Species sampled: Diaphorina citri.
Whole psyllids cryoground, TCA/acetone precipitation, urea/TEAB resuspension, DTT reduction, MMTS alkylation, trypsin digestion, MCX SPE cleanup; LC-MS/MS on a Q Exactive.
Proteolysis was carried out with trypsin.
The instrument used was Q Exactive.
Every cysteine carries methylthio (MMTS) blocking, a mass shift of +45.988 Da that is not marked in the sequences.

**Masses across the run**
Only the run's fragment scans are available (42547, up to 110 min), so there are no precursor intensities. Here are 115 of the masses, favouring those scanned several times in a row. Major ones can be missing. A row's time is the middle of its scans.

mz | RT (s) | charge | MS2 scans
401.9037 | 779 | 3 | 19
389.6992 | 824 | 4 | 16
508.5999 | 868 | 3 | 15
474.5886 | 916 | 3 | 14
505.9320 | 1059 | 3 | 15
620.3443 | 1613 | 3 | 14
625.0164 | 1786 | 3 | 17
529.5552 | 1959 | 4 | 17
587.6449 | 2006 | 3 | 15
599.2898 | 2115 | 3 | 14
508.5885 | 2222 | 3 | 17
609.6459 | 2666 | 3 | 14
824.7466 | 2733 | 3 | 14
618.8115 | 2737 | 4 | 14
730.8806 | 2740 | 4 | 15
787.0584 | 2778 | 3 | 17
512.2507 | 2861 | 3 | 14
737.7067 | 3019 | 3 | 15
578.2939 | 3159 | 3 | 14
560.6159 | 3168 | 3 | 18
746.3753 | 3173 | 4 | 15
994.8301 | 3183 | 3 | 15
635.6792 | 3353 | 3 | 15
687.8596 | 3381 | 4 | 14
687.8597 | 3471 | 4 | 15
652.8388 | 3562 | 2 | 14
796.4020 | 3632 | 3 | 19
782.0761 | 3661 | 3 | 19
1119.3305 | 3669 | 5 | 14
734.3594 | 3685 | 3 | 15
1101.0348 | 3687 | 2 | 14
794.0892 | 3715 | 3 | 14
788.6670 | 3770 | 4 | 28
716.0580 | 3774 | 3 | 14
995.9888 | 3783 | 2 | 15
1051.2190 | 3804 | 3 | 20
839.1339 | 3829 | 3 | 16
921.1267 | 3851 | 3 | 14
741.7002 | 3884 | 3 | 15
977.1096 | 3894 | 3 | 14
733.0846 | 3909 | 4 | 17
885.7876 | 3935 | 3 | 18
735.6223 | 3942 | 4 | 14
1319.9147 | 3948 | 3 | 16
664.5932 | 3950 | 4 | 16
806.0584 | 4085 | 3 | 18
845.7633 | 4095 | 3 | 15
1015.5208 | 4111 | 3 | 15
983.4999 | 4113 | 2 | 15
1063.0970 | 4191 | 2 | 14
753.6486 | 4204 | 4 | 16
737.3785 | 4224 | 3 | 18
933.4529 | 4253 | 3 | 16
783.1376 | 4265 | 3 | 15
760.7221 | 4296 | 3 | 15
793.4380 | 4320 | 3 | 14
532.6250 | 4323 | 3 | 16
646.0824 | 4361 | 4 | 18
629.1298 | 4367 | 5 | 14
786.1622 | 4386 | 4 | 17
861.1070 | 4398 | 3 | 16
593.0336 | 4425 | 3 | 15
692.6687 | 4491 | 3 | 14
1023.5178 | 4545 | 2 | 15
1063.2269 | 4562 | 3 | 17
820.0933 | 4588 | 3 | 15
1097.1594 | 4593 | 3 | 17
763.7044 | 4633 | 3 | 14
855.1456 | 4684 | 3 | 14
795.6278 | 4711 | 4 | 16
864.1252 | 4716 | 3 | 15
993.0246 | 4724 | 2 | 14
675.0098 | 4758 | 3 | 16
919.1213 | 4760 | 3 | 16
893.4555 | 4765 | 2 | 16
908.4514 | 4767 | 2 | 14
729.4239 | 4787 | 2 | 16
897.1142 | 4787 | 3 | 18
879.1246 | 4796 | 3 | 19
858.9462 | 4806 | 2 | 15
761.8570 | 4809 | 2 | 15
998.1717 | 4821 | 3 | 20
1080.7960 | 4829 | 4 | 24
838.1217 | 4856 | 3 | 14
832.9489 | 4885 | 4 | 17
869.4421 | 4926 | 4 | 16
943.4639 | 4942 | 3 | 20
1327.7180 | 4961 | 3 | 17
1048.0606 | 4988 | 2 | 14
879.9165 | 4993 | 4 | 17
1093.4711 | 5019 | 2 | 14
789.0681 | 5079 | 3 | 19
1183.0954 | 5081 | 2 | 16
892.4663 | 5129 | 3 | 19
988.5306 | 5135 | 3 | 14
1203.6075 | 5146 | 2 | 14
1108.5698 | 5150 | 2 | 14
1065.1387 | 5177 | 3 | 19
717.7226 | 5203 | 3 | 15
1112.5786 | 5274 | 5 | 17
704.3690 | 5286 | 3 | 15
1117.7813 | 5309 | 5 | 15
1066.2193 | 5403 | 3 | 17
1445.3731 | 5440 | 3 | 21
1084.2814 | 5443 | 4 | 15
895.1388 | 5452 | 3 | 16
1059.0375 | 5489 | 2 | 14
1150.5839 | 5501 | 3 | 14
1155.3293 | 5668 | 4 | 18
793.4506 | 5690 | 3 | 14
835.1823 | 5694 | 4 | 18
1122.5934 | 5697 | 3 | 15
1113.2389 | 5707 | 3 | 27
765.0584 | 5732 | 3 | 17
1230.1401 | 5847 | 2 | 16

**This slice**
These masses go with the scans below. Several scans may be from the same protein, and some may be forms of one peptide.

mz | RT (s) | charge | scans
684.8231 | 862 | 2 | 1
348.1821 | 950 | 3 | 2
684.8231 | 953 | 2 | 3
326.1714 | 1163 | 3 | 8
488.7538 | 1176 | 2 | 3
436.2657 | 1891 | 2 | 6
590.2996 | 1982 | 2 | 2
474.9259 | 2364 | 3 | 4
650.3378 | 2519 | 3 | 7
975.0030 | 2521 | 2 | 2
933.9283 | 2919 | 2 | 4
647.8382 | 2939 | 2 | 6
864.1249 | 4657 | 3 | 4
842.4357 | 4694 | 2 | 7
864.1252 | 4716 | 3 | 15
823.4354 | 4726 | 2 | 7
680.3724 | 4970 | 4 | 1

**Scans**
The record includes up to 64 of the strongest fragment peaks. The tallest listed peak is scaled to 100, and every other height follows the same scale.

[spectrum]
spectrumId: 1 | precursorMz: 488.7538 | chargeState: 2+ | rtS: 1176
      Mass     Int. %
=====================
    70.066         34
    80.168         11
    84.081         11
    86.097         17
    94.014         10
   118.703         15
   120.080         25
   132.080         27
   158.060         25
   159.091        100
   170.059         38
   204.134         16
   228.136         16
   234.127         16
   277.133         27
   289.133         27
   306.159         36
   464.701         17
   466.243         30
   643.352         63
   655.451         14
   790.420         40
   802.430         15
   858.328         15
Interpretation: WFGERPGK, probability 0.90
Protein: Troponin T isoform X5 (LOC103514096, A0A3Q0J3F5)
Assigned peaks:
| m/z | ion |
|---|---|
| 70.066 | immonium P |
| 84.081 | immonium K-NH3 |
| 120.080 | immonium F |
| 159.091 | immonium W |
| 204.134 | y2 |
| 306.159 | a2 |
| 643.352 | y6 |
| 790.420 | y7 |

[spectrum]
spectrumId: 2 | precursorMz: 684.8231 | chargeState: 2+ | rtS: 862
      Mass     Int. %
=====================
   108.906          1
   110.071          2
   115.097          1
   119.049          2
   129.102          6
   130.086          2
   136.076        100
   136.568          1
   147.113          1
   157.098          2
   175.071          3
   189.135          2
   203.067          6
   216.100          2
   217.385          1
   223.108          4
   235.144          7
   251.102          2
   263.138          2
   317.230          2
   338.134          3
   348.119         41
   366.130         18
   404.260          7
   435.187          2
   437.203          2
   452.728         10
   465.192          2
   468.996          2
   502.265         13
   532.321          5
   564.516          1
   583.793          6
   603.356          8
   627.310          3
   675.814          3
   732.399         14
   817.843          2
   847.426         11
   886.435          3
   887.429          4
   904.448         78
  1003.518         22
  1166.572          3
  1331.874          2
Interpretation: DSYNRKDVEDK, probability 0.90
Protein: Tubulin polyglutamylase ttll6-like (LOC103516981, A0A1S3DEE4)
Assigned peaks:
| m/z | ion |
|---|---|
| 129.102 | y1-H2O |
| 130.086 | y1-NH3 |
| 136.076 | immonium Y |
| 147.113 | y1 |
| 175.071 | a2 |
| 203.067 | b2 |
| 223.108 | internal-SY-CO |
| 251.102 | internal-SY |
| 338.134 | a3 |
| 348.119 | b3-H2O |
| 366.130 | b3 |
| 502.265 | y8++ |
| 583.793 | y9++ |
| 627.310 | y10++ |
| 675.814 | precursor-H2O++ |
| 1003.518 | y8 |
| 1166.572 | y9 |

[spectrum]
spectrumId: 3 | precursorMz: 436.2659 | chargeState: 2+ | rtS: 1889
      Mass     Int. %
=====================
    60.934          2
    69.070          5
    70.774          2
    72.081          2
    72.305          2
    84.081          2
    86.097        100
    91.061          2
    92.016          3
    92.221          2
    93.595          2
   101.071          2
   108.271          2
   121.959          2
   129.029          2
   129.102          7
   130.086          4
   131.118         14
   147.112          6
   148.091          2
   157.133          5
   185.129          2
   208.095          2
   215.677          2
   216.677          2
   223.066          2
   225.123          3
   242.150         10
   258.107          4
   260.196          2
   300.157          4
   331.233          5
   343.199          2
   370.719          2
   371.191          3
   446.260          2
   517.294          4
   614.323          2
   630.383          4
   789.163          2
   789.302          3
Interpretation: IQIADAIK, probability 0.99
Protein: Peroxiredoxin-5 (LOC103507956, A0A1S3CZ07)
Assigned peaks:
| m/z | ion |
|---|---|
| 84.081 | immonium K-NH3 |
| 86.097 | immonium L/I |
| 101.071 | immonium Q |
| 129.102 | y1-H2O |
| 130.086 | y1-NH3 |
| 147.112 | y1 |
| 157.133 | internal-IA-CO |
| 185.129 | internal-IA |
| 225.123 | b2-NH3 |
| 242.150 | b2 |
| 258.107 | internal-ADA |
| 260.196 | y2 |
| 300.157 | internal-IAD |
| 331.233 | y3 |
| 370.719 | y7-H2O++ |
| 371.191 | internal-IADA |
| 446.260 | y4 |
| 517.294 | y5 |
| 630.383 | y6 |

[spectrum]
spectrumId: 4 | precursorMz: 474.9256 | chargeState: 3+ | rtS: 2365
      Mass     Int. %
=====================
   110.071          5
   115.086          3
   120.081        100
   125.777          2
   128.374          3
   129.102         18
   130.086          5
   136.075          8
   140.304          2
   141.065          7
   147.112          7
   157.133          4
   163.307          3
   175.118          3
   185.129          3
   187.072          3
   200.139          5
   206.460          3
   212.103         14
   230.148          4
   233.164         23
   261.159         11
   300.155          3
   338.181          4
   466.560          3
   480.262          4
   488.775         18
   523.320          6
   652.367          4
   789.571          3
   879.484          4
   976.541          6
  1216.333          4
Interpretation: FLADPNLEFTKK, probability 0.99
Protein: Peroxiredoxin-5 (LOC103507956, A0A1S3CZ07)
Assigned peaks:
| m/z | ion |
|---|---|
| 120.081 | immonium F |
| 129.102 | y1-H2O |
| 130.086 | y1-NH3 |
| 147.112 | y1 |
| 157.133 | internal-LA-CO |
| 185.129 | internal-LA |
| 187.072 | internal-AD |
| 212.103 | internal-PN |
| 230.148 | internal-TK |
| 233.164 | a2 |
| 261.159 | b2 |
| 300.155 | internal-LAD |
| 480.262 | y8-NH3++ |
| 488.775 | y8++ |
| 523.320 | y4 |
| 652.367 | y5 |
| 879.484 | y7 |
| 976.541 | y8 |

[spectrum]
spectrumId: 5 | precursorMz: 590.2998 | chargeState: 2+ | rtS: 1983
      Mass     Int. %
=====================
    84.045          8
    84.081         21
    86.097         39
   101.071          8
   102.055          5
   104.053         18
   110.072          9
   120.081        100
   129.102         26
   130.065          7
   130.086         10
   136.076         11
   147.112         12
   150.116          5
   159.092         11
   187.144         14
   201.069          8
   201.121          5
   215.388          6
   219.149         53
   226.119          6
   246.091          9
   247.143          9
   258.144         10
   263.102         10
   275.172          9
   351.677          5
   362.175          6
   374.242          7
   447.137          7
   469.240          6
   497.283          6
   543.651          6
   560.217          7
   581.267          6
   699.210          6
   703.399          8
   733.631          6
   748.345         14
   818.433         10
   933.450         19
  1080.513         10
Interpretation: VFDDSELVQK, probability 0.99
Protein: Dentin sialophosphoprotein-like (LOC103505284, A0A3Q0IJL7)
Assigned peaks:
| m/z | ion |
|---|---|
| 84.045 | immonium E-H2O |
| 84.081 | immonium K-NH3 |
| 86.097 | immonium L/I |
| 101.071 | immonium Q |
| 102.055 | immonium E |
| 120.081 | immonium F |
| 129.102 | y1-H2O |
| 130.086 | y1-NH3 |
| 147.112 | y1 |
| 219.149 | a2 |
| 247.143 | b2 |
| 258.144 | y2-NH3 |
| 263.102 | internal-FD |
| 275.172 | y2 |
| 362.175 | b3 |
| 374.242 | y3 |
| 447.137 | internal-DDSE |
| 703.399 | y6 |
| 818.433 | y7 |
| 933.450 | y8 |
| 1080.513 | y9 |

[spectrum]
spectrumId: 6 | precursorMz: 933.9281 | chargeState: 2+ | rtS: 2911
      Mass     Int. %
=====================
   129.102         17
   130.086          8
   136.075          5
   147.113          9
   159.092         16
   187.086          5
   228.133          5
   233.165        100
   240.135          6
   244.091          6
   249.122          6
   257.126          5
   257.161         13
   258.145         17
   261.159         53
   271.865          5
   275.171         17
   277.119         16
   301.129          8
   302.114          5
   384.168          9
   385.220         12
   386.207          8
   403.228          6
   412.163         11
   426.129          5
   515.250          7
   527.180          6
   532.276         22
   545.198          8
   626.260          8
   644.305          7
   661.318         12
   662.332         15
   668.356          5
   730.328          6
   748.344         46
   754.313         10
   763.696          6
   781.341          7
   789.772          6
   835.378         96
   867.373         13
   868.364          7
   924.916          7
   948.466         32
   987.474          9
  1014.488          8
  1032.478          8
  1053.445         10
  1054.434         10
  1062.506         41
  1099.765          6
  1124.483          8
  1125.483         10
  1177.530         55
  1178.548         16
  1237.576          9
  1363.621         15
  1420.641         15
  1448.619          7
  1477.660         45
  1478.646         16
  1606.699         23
Interpretation: LFEGGWDNLSSEEQQK, probability 0.99
Protein: Troponin T isoform X5 (LOC103514096, A0A3Q0J3F5)
Assigned peaks:
| m/z | ion |
|---|---|
| 129.102 | y1-H2O |
| 130.086 | y1-NH3 |
| 147.113 | y1 |
| 159.092 | immonium W |
| 228.133 | internal-NL |
| 233.165 | a2 |
| 244.091 | internal-EGG |
| 249.122 | internal-FE-CO |
| 257.126 | internal-QQ |
| 257.161 | y2-H2O |
| 258.145 | y2-NH3 |
| 261.159 | b2 |
| 275.171 | y2 |
| 277.119 | internal-FE |
| 301.129 | internal-GGW |
| 302.114 | internal-WD |
| 385.220 | y3-H2O |
| 386.207 | y3-NH3 |
| 403.228 | y3 |
| 515.250 | y4-NH3 |
| 532.276 | y4 |
| 661.318 | y5 |
| 730.328 | y6-H2O |
| 748.344 | y6 |
| 835.378 | y7 |
| 924.916 | precursor-H2O++ |
| 948.466 | y8 |
| 1032.478 | b9 |
| 1062.506 | y9 |
| 1177.530 | y10 |
| 1363.621 | y11 |
| 1420.641 | y12 |
| 1477.660 | y13 |
| 1606.699 | y14 |

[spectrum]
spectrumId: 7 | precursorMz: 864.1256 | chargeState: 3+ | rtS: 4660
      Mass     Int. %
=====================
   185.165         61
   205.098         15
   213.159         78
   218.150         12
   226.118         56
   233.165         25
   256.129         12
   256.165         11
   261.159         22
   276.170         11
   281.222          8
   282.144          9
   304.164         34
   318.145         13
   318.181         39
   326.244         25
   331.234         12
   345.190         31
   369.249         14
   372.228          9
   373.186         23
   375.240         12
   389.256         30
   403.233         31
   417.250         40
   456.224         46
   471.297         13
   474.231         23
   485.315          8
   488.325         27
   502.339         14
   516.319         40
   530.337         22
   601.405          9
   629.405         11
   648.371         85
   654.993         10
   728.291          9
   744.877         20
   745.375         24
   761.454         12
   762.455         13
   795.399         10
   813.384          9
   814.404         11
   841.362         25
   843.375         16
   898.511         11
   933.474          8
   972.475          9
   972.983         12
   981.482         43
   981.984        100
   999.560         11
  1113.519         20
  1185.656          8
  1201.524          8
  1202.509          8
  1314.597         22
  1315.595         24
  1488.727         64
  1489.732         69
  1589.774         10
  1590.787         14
Interpretation: VIIFGVPGAFTPGCSVTHLPGYLAK, probability 0.99
Protein: Peroxiredoxin-5 (LOC103507956, A0A1S3CZ07)
Assigned peaks:
| m/z | ion |
|---|---|
| 185.165 | a2 |
| 213.159 | b2 |
| 218.150 | y2 |
| 226.118 | internal-PGA |
| 256.129 | internal-TPG |
| 304.164 | internal-FGV |
| 318.145 | internal-PGY |
| 318.181 | internal-IFG |
| 326.244 | b3 |
| 331.234 | y3 |
| 373.186 | internal-PGAF |
| 417.250 | internal-IFGV |
| 474.231 | internal-PGAFT |
| 502.339 | a5 |
| 530.337 | b5 |
| 601.405 | a6 |
| 629.405 | b6 |
| 648.371 | y6 |
| 744.877 | y14++ |
| 745.375 | y14++ 13C |
| 761.454 | y7 |
| 795.399 | y15++ |
| 898.511 | y8 |
| 972.475 | y19-H2O++ |
| 972.983 | y19-NH3++ |
| 981.482 | y19++ |
| 981.984 | y19++ 13C |
| 999.560 | y9 |
| 1185.656 | y11 |
| 1488.727 | y14 |
| 1489.732 | y14 13C |
| 1589.774 | y15 |
| 1590.787 | y15 13C |

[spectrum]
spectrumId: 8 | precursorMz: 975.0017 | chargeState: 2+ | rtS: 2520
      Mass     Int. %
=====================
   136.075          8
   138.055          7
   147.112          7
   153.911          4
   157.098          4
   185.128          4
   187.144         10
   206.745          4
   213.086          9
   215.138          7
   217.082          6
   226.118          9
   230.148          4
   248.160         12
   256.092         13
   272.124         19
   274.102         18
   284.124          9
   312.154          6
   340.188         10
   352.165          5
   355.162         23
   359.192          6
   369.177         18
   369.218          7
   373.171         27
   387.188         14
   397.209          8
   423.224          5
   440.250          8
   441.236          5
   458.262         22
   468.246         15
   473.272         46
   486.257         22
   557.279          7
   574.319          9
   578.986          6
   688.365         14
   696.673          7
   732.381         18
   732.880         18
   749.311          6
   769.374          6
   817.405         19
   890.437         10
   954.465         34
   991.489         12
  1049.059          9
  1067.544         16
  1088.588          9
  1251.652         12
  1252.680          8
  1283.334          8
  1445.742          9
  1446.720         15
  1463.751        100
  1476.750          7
Interpretation: VGDTLPDALLHENTPQTK, probability 0.99
Protein: Peroxiredoxin-5 (LOC103507956, A0A1S3CZ07)
Assigned peaks:
| m/z | ion |
|---|---|
| 147.112 | y1 |
| 157.098 | b2 |
| 185.128 | internal-AL |
| 187.144 | internal-TL-CO |
| 213.086 | internal-PD |
| 215.138 | internal-TL |
| 217.082 | internal-DT |
| 226.118 | internal-PQ |
| 230.148 | y2-H2O |
| 248.160 | y2 |
| 256.092 | internal-GDT-H2O |
| 272.124 | b3 |
| 274.102 | internal-GDT |
| 284.124 | internal-PDA |
| 355.162 | b4-H2O |
| 359.192 | y3-NH3 |
| 373.171 | b4 |
| 387.188 | internal-GDTL |
| 397.209 | internal-LPDA |
| 458.262 | a5 |
| 468.246 | b5-H2O |
| 473.272 | y4 |
| 486.257 | b5 |
| 574.319 | y5 |
| 688.365 | y6 |
| 732.381 | y13++ |
| 732.880 | y13++ 13C |
| 769.374 | b8 |
| 817.405 | y7 |
| 954.465 | y8 |
| 1067.544 | y9 |
| 1251.652 | y11 |
| 1445.742 | y13-H2O |
| 1446.720 | y13-NH3 |
| 1463.751 | y13 |
| 1476.750 | b14 |

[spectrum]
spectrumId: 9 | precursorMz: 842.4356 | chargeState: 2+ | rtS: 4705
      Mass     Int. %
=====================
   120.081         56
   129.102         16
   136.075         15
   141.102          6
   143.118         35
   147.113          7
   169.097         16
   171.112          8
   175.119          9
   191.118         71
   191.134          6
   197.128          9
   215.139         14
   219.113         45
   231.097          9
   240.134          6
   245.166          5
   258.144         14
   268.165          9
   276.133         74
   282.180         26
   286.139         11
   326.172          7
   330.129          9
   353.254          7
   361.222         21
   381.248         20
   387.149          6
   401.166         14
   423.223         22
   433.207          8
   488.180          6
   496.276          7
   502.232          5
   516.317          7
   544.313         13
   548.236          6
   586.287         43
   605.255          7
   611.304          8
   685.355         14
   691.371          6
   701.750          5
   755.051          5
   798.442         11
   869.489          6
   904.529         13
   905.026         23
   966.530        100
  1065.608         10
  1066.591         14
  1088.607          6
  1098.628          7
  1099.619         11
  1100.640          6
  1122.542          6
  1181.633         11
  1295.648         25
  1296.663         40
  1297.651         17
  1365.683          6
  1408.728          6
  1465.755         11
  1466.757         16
Interpretation: no peptide assigned

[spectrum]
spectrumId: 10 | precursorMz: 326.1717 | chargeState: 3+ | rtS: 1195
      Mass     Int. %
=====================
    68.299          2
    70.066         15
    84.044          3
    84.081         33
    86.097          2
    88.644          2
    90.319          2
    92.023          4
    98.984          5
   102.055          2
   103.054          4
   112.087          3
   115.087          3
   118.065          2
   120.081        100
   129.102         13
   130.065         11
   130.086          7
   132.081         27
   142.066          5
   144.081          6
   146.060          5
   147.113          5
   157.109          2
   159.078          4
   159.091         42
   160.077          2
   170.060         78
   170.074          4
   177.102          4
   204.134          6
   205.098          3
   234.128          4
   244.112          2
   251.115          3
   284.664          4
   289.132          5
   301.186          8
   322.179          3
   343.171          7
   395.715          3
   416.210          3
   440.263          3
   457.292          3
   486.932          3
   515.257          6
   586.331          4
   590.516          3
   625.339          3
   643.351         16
Interpretation: WFGERPGK, probability 0.99
Protein: Troponin T isoform X5 (LOC103514096, A0A3Q0J3F5)
Assigned peaks:
| m/z | ion |
|---|---|
| 70.066 | immonium P |
| 84.044 | immonium E-H2O |
| 84.081 | immonium K-NH3 |
| 102.055 | immonium E |
| 112.087 | immonium R-NH3 |
| 120.081 | immonium F |
| 129.102 | y1-H2O |
| 130.086 | y1-NH3 |
| 147.113 | y1 |
| 159.091 | immonium W |
| 177.102 | internal-FG-CO |
| 204.134 | y2 |
| 205.098 | internal-FG |
| 284.664 | y5-H2O++ |
| 301.186 | y3 |
| 322.179 | y6++ |
| 343.171 | internal-GER |
| 395.715 | y7++ |
| 440.263 | y4-NH3 |
| 457.292 | y4 |
| 586.331 | y5 |
| 625.339 | y6-H2O |
| 643.351 | y6 |

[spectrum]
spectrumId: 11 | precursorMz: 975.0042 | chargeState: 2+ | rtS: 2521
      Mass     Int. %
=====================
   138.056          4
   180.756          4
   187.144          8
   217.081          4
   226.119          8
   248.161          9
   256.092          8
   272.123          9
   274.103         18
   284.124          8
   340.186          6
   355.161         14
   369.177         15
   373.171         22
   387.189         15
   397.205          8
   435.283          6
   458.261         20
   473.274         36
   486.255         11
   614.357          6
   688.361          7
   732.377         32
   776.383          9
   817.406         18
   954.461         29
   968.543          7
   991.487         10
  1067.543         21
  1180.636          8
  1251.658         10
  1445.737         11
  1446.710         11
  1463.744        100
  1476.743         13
Same precursor as scan 8 and at about the same time. Recurring here: scan 8's y4, y6, y7, y8, y9, y11, y13 and y13++.
Interpretation: VGDTLPDALLHENTPQTK, probability 0.99
Protein: Peroxiredoxin-5 (LOC103507956, A0A1S3CZ07)
Assigned peaks:
| m/z | ion |
|---|---|
| 217.081 | internal-DT |
| 226.119 | internal-PQ |
| 248.161 | y2 |
| 256.092 | internal-GDT-H2O |
| 272.123 | b3 |
| 274.103 | internal-GDT |
| 284.124 | internal-PDA |
| 355.161 | b4-H2O |
| 373.171 | b4 |
| 387.189 | internal-GDTL |
| 397.205 | internal-LPDA |
| 458.261 | a5 |
| 473.274 | y4 |
| 486.255 | b5 |
| 688.361 | y6 |
| 732.377 | y13++ |
| 817.406 | y7 |
| 954.461 | y8 |
| 1067.543 | y9 |
| 1180.636 | y10 |
| 1251.658 | y11 |
| 1445.737 | y13-H2O |
| 1446.710 | y13-NH3 |
| 1463.744 | y13 |
| 1476.743 | b14 |

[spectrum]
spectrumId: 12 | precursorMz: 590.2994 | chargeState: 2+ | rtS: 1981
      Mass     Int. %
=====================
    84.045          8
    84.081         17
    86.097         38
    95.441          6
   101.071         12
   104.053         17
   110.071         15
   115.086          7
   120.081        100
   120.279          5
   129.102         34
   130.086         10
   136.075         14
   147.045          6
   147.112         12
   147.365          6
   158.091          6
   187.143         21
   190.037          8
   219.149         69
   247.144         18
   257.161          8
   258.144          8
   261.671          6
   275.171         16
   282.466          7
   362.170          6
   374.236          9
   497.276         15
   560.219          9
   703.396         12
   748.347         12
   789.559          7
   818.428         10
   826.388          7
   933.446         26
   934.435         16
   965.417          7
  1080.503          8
The same precursor as scan 5 and at about the same time. Shared peaks include that scan's b3, y1, y2, y3, y6, y7, y8 and y9.
Interpretation: VFDDSELVQK, probability 0.99
Protein: Dentin sialophosphoprotein-like (LOC103505284, A0A3Q0IJL7)
Assigned peaks:
| m/z | ion |
|---|---|
| 84.045 | immonium E-H2O |
| 84.081 | immonium K-NH3 |
| 86.097 | immonium L/I |
| 101.071 | immonium Q |
| 120.081 | immonium F |
| 129.102 | y1-H2O |
| 130.086 | y1-NH3 |
| 147.112 | y1 |
| 219.149 | a2 |
| 247.144 | b2 |
| 257.161 | y2-H2O |
| 258.144 | y2-NH3 |
| 275.171 | y2 |
| 362.170 | b3 |
| 374.236 | y3 |
| 703.396 | y6 |
| 818.428 | y7 |
| 933.446 | y8 |
| 1080.503 | y9 |

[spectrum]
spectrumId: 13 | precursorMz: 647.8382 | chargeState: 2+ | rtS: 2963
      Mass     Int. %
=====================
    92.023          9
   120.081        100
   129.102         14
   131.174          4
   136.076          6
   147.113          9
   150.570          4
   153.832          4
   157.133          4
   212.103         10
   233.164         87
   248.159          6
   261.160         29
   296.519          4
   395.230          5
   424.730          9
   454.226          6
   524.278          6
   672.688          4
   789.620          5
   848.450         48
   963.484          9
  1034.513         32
Relative to scan 4, this peptide measures about 128.09 Da lighter. Recurring here: that scan's b2 and y1. Moved by the same mass, divided by the ion's charge: scan 4's y4 to 395.230 (y3 here), y5 to 524.278 (y4 here), y8 to 848.450 (y7 here), y8++ to 424.730 (y7++ here).
Interpretation: FLADPNLEFTK, probability 0.99
Protein: Peroxiredoxin-5 (LOC103507956, A0A1S3CZ07)
Assigned peaks:
| m/z | ion |
|---|---|
| 120.081 | immonium F |
| 129.102 | y1-H2O |
| 147.113 | y1 |
| 212.103 | internal-PN |
| 233.164 | a2 |
| 248.159 | y2 |
| 261.160 | b2 |
| 395.230 | y3 |
| 424.730 | y7++ |
| 524.278 | y4 |
| 848.450 | y7 |
| 963.484 | y8 |
| 1034.513 | y9 |

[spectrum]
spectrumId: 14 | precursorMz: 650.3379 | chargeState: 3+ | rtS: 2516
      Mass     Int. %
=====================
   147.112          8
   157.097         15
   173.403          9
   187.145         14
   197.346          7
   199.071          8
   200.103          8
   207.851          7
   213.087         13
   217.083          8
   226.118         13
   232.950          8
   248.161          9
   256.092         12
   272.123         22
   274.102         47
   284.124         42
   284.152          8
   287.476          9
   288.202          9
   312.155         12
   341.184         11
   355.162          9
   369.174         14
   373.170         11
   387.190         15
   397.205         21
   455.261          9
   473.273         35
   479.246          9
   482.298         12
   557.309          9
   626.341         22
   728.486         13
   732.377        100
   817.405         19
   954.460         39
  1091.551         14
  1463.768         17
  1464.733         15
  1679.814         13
The same neutral mass as scan 11, at another charge and at about the same time. Shared peaks include scan 11's b3, b4, y2, y4, y7, y8, y13 and y13++.
Interpretation: VGDTLPDALLHENTPQTK, probability 0.99
Protein: Peroxiredoxin-5 (LOC103507956, A0A1S3CZ07)
Assigned peaks:
| m/z | ion |
|---|---|
| 147.112 | y1 |
| 157.097 | b2 |
| 199.071 | internal-DT-H2O |
| 213.087 | internal-PD |
| 217.083 | internal-DT |
| 226.118 | internal-PQ |
| 248.161 | y2 |
| 256.092 | internal-GDT-H2O |
| 272.123 | b3 |
| 274.102 | internal-GDT |
| 284.124 | internal-PDA |
| 355.162 | b4-H2O |
| 373.170 | b4 |
| 387.190 | internal-GDTL |
| 397.205 | internal-LPDA |
| 455.261 | y4-H2O |
| 473.273 | y4 |
| 626.341 | y11++ |
| 732.377 | y13++ |
| 817.405 | y7 |
| 954.460 | y8 |
| 1463.768 | y13 |

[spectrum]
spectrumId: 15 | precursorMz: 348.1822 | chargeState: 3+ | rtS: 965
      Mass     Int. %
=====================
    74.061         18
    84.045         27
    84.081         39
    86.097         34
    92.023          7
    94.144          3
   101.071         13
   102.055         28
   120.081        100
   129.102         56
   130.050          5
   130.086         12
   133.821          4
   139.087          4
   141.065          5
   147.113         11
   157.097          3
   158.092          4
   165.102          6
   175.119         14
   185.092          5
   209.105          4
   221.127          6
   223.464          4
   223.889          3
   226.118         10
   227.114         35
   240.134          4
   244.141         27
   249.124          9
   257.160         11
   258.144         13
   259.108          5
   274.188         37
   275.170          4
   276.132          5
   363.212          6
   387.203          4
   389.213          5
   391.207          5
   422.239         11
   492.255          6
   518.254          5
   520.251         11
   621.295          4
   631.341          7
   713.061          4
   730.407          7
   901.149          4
Interpretation: SRFETFQK, probability 0.99
Protein: Troponin T isoform X5 (LOC103514096, A0A3Q0J3F5)
Assigned peaks:
| m/z | ion |
|---|---|
| 74.061 | y1++ |
| 84.045 | immonium E-H2O |
| 84.081 | immonium K-NH3 |
| 101.071 | immonium Q |
| 102.055 | immonium E |
| 120.081 | immonium F |
| 129.102 | y1-H2O |
| 130.086 | y1-NH3 |
| 147.113 | y1 |
| 227.114 | b2-NH3 |
| 244.141 | b2 |
| 257.160 | y2-H2O |
| 258.144 | y2-NH3 |
| 275.170 | y2 |
| 363.212 | a3 |
| 391.207 | b3 |
| 422.239 | y3 |
| 492.255 | a4 |
| 520.251 | b4 |
| 621.295 | b5 |

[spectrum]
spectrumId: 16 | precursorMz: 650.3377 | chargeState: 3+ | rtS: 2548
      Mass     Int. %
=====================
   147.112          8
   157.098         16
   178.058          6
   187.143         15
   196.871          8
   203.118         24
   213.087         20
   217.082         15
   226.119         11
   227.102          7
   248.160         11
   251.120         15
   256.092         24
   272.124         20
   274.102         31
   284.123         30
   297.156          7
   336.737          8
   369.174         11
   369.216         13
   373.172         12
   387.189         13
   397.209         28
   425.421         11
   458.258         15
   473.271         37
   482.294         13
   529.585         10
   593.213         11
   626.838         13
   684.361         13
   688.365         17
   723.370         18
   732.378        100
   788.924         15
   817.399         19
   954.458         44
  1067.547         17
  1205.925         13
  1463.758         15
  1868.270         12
Same precursor as scan 14. Shared peaks include that scan's b4, y1, y2, y4, y7, y8, y13 and y13++.
Interpretation: VGDTLPDALLHENTPQTK, probability 0.99
Protein: Peroxiredoxin-5 (LOC103507956, A0A1S3CZ07)
Assigned peaks:
| m/z | ion |
|---|---|
| 147.112 | y1 |
| 157.098 | b2 |
| 213.087 | internal-PD |
| 217.082 | internal-DT |
| 226.119 | internal-PQ |
| 248.160 | y2 |
| 256.092 | internal-GDT-H2O |
| 272.124 | b3 |
| 274.102 | internal-GDT |
| 284.123 | internal-PDA |
| 373.172 | b4 |
| 387.189 | internal-GDTL |
| 397.209 | internal-LPDA |
| 473.271 | y4 |
| 688.365 | y6 |
| 723.370 | y13-H2O++ |
| 732.378 | y13++ |
| 788.924 | y14++ |
| 817.399 | y7 |
| 954.458 | y8 |
| 1067.547 | y9 |
| 1463.758 | y13 |

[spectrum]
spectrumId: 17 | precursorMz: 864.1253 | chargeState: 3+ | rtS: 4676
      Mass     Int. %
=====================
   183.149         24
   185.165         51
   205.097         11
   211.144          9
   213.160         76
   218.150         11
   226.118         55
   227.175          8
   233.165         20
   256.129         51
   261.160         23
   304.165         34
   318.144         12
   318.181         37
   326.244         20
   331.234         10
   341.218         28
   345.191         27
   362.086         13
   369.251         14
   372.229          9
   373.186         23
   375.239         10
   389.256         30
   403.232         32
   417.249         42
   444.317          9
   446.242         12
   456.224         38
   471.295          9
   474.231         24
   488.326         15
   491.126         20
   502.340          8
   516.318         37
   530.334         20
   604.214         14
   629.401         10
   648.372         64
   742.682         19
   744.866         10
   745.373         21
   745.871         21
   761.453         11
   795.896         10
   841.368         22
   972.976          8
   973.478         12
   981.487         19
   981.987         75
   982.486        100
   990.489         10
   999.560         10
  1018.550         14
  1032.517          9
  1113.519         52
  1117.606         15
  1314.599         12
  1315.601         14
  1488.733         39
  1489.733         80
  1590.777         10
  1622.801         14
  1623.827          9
The same precursor as scan 7 and at about the same time. The peaks in common include scan 7's y2, y3, y6, y7, y9, y14, y14++ and y19++.
Interpretation: VIIFGVPGAFTPGCSVTHLPGYLAK, probability 0.90
Protein: Peroxiredoxin-5 (LOC103507956, A0A1S3CZ07)
Assigned peaks:
| m/z | ion |
|---|---|
| 185.165 | a2 |
| 213.160 | b2 |
| 218.150 | y2 |
| 226.118 | internal-PGA |
| 256.129 | internal-TPG |
| 304.165 | internal-FGV |
| 318.144 | internal-PGY |
| 318.181 | internal-IFG |
| 326.244 | b3 |
| 331.234 | y3 |
| 373.186 | internal-PGAF |
| 417.249 | internal-IFGV |
| 474.231 | internal-PGAFT |
| 502.340 | a5 |
| 530.334 | b5 |
| 629.401 | b6 |
| 648.372 | y6 |
| 744.866 | y14++ |
| 761.453 | y7 |
| 972.976 | y19-NH3++ |
| 973.478 | y19-NH3++ 13C |
| 981.487 | y19++ |
| 999.560 | y9 |
| 1488.733 | y14 |

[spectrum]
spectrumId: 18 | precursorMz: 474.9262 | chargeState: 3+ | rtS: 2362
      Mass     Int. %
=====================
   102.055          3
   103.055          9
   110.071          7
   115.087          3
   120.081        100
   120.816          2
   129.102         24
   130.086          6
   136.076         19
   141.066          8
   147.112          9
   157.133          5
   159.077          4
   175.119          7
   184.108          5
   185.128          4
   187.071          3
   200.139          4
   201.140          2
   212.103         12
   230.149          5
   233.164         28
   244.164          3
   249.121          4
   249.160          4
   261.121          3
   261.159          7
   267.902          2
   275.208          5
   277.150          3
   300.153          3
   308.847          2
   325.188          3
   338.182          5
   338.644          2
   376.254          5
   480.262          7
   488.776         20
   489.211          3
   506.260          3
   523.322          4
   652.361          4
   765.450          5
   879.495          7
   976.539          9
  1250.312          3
The same precursor as scan 4 and at about the same time. Recurring here: scan 4's b2, y1, y4, y5, y7, y8 and y8++.
Interpretation: FLADPNLEFTKK, probability 0.99
Protein: Peroxiredoxin-5 (LOC103507956, A0A1S3CZ07)
Assigned peaks:
| m/z | ion |
|---|---|
| 102.055 | immonium E |
| 120.081 | immonium F |
| 129.102 | y1-H2O |
| 130.086 | y1-NH3 |
| 147.112 | y1 |
| 157.133 | internal-LA-CO |
| 159.077 | internal-AD-CO |
| 184.108 | internal-PN-CO |
| 185.128 | internal-LA |
| 187.071 | internal-AD |
| 212.103 | internal-PN |
| 230.149 | internal-TK |
| 233.164 | a2 |
| 249.121 | internal-FT |
| 261.159 | b2 |
| 275.208 | y2 |
| 300.153 | internal-LAD |
| 325.188 | internal-PNL |
| 376.254 | y3 |
| 480.262 | y8-NH3++ |
| 488.776 | y8++ |
| 506.260 | internal-EFTK |
| 523.322 | y4 |
| 652.361 | y5 |
| 765.450 | y6 |
| 879.495 | y7 |
| 976.539 | y8 |

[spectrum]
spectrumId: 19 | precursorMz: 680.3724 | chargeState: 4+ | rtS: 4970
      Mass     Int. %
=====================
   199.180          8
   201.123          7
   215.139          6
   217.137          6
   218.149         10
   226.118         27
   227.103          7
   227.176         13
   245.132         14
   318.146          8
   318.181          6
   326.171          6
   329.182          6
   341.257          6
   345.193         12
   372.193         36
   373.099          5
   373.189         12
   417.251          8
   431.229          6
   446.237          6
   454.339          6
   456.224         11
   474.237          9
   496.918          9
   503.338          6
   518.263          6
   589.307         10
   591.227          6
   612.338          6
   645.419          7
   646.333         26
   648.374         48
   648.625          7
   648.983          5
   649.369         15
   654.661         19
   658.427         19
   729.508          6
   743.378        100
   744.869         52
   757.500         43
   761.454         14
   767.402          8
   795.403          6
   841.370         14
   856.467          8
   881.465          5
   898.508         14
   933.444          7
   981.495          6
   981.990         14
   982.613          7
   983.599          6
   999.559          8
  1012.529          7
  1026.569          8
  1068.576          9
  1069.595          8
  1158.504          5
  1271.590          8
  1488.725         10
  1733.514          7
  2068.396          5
Compared with scan 7, the neutral mass is about 128.11 Da heavier. Recurring here: scan 7's y6, y7, y8, y9, y14, y14++, y15++ and y19++. Moved by the same mass: that scan's b2 to 341.257 (b3 here), b3 to 454.339 (b4 here), b5 to 658.427 (b6 here), b6 to 757.500 (b7 here).
Interpretation: KVIIFGVPGAFTPGCSVTHLPGYLAK, probability 0.90
Protein: Peroxiredoxin-5 (LOC103507956, A0A1S3CZ07)
Assigned peaks:
| m/z | ion |
|---|---|
| 201.123 | y2-NH3 |
| 218.149 | y2 |
| 226.118 | internal-PGA |
| 318.146 | internal-PGY |
| 318.181 | internal-IFG |
| 341.257 | b3 |
| 373.189 | internal-PGAF |
| 417.251 | internal-IFGV |
| 431.229 | internal-LPGY |
| 454.339 | b4 |
| 474.237 | internal-PGAFT |
| 496.918 | y14+++ |
| 591.227 | internal-PGCSVT |
| 648.374 | y6 |
| 654.661 | y19+++ |
| 658.427 | b6 |
| 744.869 | y14++ |
| 757.500 | b7 |
| 761.454 | y7 |
| 767.402 | b15++ |
| 795.403 | y15++ |
| 898.508 | y8 |
| 981.495 | y19++ |
| 981.990 | y19++ 13C |
| 982.613 | b10 |
| 999.559 | y9 |
| 1488.725 | y14 |

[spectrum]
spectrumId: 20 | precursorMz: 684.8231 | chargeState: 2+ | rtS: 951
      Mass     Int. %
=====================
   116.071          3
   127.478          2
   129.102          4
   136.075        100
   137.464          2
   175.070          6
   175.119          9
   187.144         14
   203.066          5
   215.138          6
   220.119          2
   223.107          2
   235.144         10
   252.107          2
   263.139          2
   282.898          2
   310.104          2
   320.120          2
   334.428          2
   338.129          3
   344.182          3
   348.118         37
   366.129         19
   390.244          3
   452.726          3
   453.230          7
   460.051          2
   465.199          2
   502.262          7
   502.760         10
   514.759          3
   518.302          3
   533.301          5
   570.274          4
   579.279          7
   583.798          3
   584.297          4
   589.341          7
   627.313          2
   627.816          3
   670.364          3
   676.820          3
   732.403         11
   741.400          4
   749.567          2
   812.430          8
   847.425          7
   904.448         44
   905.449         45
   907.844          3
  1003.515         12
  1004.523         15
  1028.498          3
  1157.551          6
Same precursor as scan 2. The peaks in common include scan 2's b2, b3, y8, y8++, y9++ and y10++.
Interpretation: DSYNRKDVEDK, probability 0.80
Protein: Tubulin polyglutamylase ttll6-like (LOC103516981, A0A1S3DEE4), if the peptide is right
Assigned peaks:
| m/z | ion |
|---|---|
| 129.102 | y1-H2O |
| 136.075 | immonium Y |
| 175.070 | a2 |
| 203.066 | b2 |
| 348.118 | b3-H2O |
| 366.129 | b3 |
| 502.262 | y8++ |
| 583.798 | y9++ |
| 584.297 | y9++ 13C |
| 627.313 | y10++ |
| 627.816 | y10++ 13C |
| 1003.515 | y8 |
| 1004.523 | y8 13C |

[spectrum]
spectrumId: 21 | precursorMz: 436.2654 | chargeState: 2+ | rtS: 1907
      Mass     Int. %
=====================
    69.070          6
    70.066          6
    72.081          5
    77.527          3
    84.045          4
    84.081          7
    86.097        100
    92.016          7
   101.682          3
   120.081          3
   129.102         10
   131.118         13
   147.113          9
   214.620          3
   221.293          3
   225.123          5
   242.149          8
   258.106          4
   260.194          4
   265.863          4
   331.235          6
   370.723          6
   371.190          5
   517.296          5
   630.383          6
The same precursor as scan 3 and at about the same time. The peaks in common include that scan's b2, y1, y2, y3, y5 and y6.
Interpretation: IQIADAIK, probability 0.98
Protein: Peroxiredoxin-5 (LOC103507956, A0A1S3CZ07)
Assigned peaks:
| m/z | ion |
|---|---|
| 84.045 | immonium Q-NH3 |
| 84.081 | immonium K-NH3 |
| 86.097 | immonium L/I |
| 129.102 | y1-H2O |
| 147.113 | y1 |
| 225.123 | b2-NH3 |
| 242.149 | b2 |
| 258.106 | internal-ADA |
| 260.194 | y2 |
| 331.235 | y3 |
| 370.723 | y7-H2O++ |
| 371.190 | internal-IADA |
| 517.296 | y5 |
| 630.383 | y6 |

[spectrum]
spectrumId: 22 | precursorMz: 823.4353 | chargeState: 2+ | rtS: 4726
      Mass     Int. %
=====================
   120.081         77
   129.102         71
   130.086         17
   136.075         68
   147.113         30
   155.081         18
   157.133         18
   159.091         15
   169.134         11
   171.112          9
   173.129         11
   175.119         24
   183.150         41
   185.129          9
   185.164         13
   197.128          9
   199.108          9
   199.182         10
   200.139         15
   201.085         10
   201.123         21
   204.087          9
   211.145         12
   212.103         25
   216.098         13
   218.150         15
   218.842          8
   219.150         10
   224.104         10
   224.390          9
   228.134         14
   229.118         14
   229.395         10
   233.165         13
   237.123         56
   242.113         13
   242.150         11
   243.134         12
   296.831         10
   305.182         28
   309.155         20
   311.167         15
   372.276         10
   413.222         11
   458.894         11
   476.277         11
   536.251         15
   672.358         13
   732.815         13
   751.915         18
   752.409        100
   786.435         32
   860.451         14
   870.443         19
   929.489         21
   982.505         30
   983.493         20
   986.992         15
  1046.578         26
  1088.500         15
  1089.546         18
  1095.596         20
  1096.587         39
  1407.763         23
Interpretation: not identified

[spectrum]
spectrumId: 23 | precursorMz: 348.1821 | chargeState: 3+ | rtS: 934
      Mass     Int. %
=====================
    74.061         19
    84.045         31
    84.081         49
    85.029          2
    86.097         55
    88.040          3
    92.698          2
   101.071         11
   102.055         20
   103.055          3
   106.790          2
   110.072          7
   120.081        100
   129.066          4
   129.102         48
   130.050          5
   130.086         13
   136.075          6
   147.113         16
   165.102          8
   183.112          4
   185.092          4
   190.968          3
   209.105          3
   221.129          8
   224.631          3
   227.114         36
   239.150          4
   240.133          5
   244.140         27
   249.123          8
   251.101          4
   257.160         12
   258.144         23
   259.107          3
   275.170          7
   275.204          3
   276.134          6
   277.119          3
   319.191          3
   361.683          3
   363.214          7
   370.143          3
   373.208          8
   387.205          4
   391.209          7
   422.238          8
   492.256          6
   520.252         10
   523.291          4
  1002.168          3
The same precursor as scan 15. Shared peaks include scan 15's b2, b3, b4, y1, y1++, y2 and y3.
Interpretation: SRFETFQK, probability 0.99
Protein: Troponin T isoform X5 (LOC103514096, A0A3Q0J3F5)
Assigned peaks:
| m/z | ion |
|---|---|
| 74.061 | y1++ |
| 84.045 | immonium E-H2O |
| 84.081 | immonium K-NH3 |
| 101.071 | immonium Q |
| 102.055 | immonium E |
| 120.081 | immonium F |
| 129.102 | y1-H2O |
| 130.086 | y1-NH3 |
| 147.113 | y1 |
| 221.129 | internal-TF-CO |
| 227.114 | b2-NH3 |
| 244.140 | b2 |
| 249.123 | internal-TF |
| 257.160 | y2-H2O |
| 258.144 | y2-NH3 |
| 259.107 | internal-FE-H2O |
| 275.170 | y2 |
| 276.134 | internal-FQ |
| 277.119 | internal-FE |
| 363.214 | a3 |
| 391.209 | b3 |
| 422.238 | y3 |
| 492.256 | a4 |
| 520.252 | b4 |
| 523.291 | y4 |

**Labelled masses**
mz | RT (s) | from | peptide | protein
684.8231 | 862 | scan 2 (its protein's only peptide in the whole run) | DSYNRKDVEDK | Tubulin polyglutamylase ttll6-like (A0A1S3DEE4) (rests on one peptide)
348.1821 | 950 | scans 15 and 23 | SRFETFQK | Troponin T isoform X5 (A0A3Q0J3F5)
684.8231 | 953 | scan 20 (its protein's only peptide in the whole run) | DSYNRKDVEDK (uncertain) | Tubulin polyglutamylase ttll6-like (A0A1S3DEE4), if the peptide is right (rests on one peptide)
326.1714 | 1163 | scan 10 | WFGERPGK | Troponin T isoform X5 (A0A3Q0J3F5)
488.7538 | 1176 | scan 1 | WFGERPGK | Troponin T isoform X5 (A0A3Q0J3F5)
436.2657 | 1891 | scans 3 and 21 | IQIADAIK | Peroxiredoxin-5 (A0A1S3CZ07)
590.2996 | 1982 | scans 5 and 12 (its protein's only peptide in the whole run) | VFDDSELVQK | Dentin sialophosphoprotein-like (A0A3Q0IJL7) (rests on one peptide)
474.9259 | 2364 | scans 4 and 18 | FLADPNLEFTKK | Peroxiredoxin-5 (A0A1S3CZ07)
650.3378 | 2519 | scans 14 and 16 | VGDTLPDALLHENTPQTK | Peroxiredoxin-5 (A0A1S3CZ07)
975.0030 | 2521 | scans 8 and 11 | VGDTLPDALLHENTPQTK | Peroxiredoxin-5 (A0A1S3CZ07)
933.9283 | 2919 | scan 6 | LFEGGWDNLSSEEQQK | Troponin T isoform X5 (A0A3Q0J3F5)
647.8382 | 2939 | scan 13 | FLADPNLEFTK | Peroxiredoxin-5 (A0A1S3CZ07)
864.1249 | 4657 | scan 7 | VIIFGVPGAFTPGCSVTHLPGYLAK | Peroxiredoxin-5 (A0A1S3CZ07)
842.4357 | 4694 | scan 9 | unknown | -
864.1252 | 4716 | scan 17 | VIIFGVPGAFTPGCSVTHLPGYLAK | Peroxiredoxin-5 (A0A1S3CZ07)
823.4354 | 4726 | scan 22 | unknown | -
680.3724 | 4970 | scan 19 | KVIIFGVPGAFTPGCSVTHLPGYLAK | Peroxiredoxin-5 (A0A1S3CZ07)

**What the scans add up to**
- Scans 1, 6, 10, 15 and 23: 3 peptides of Troponin T isoform X5 (LOC103514096, A0A3Q0J3F5). These scans cover residues 280-295, 299-306 and 315-322 of its 379 residues.
- Scans 3, 4, 7, 8, 11, 13, 14, 16, 17, 18, 19 and 21: 6 peptides of Peroxiredoxin-5 (LOC103507956, A0A1S3CZ07). These scans cover residues 23-48, 51-76 and 114-125 of its 174 residues.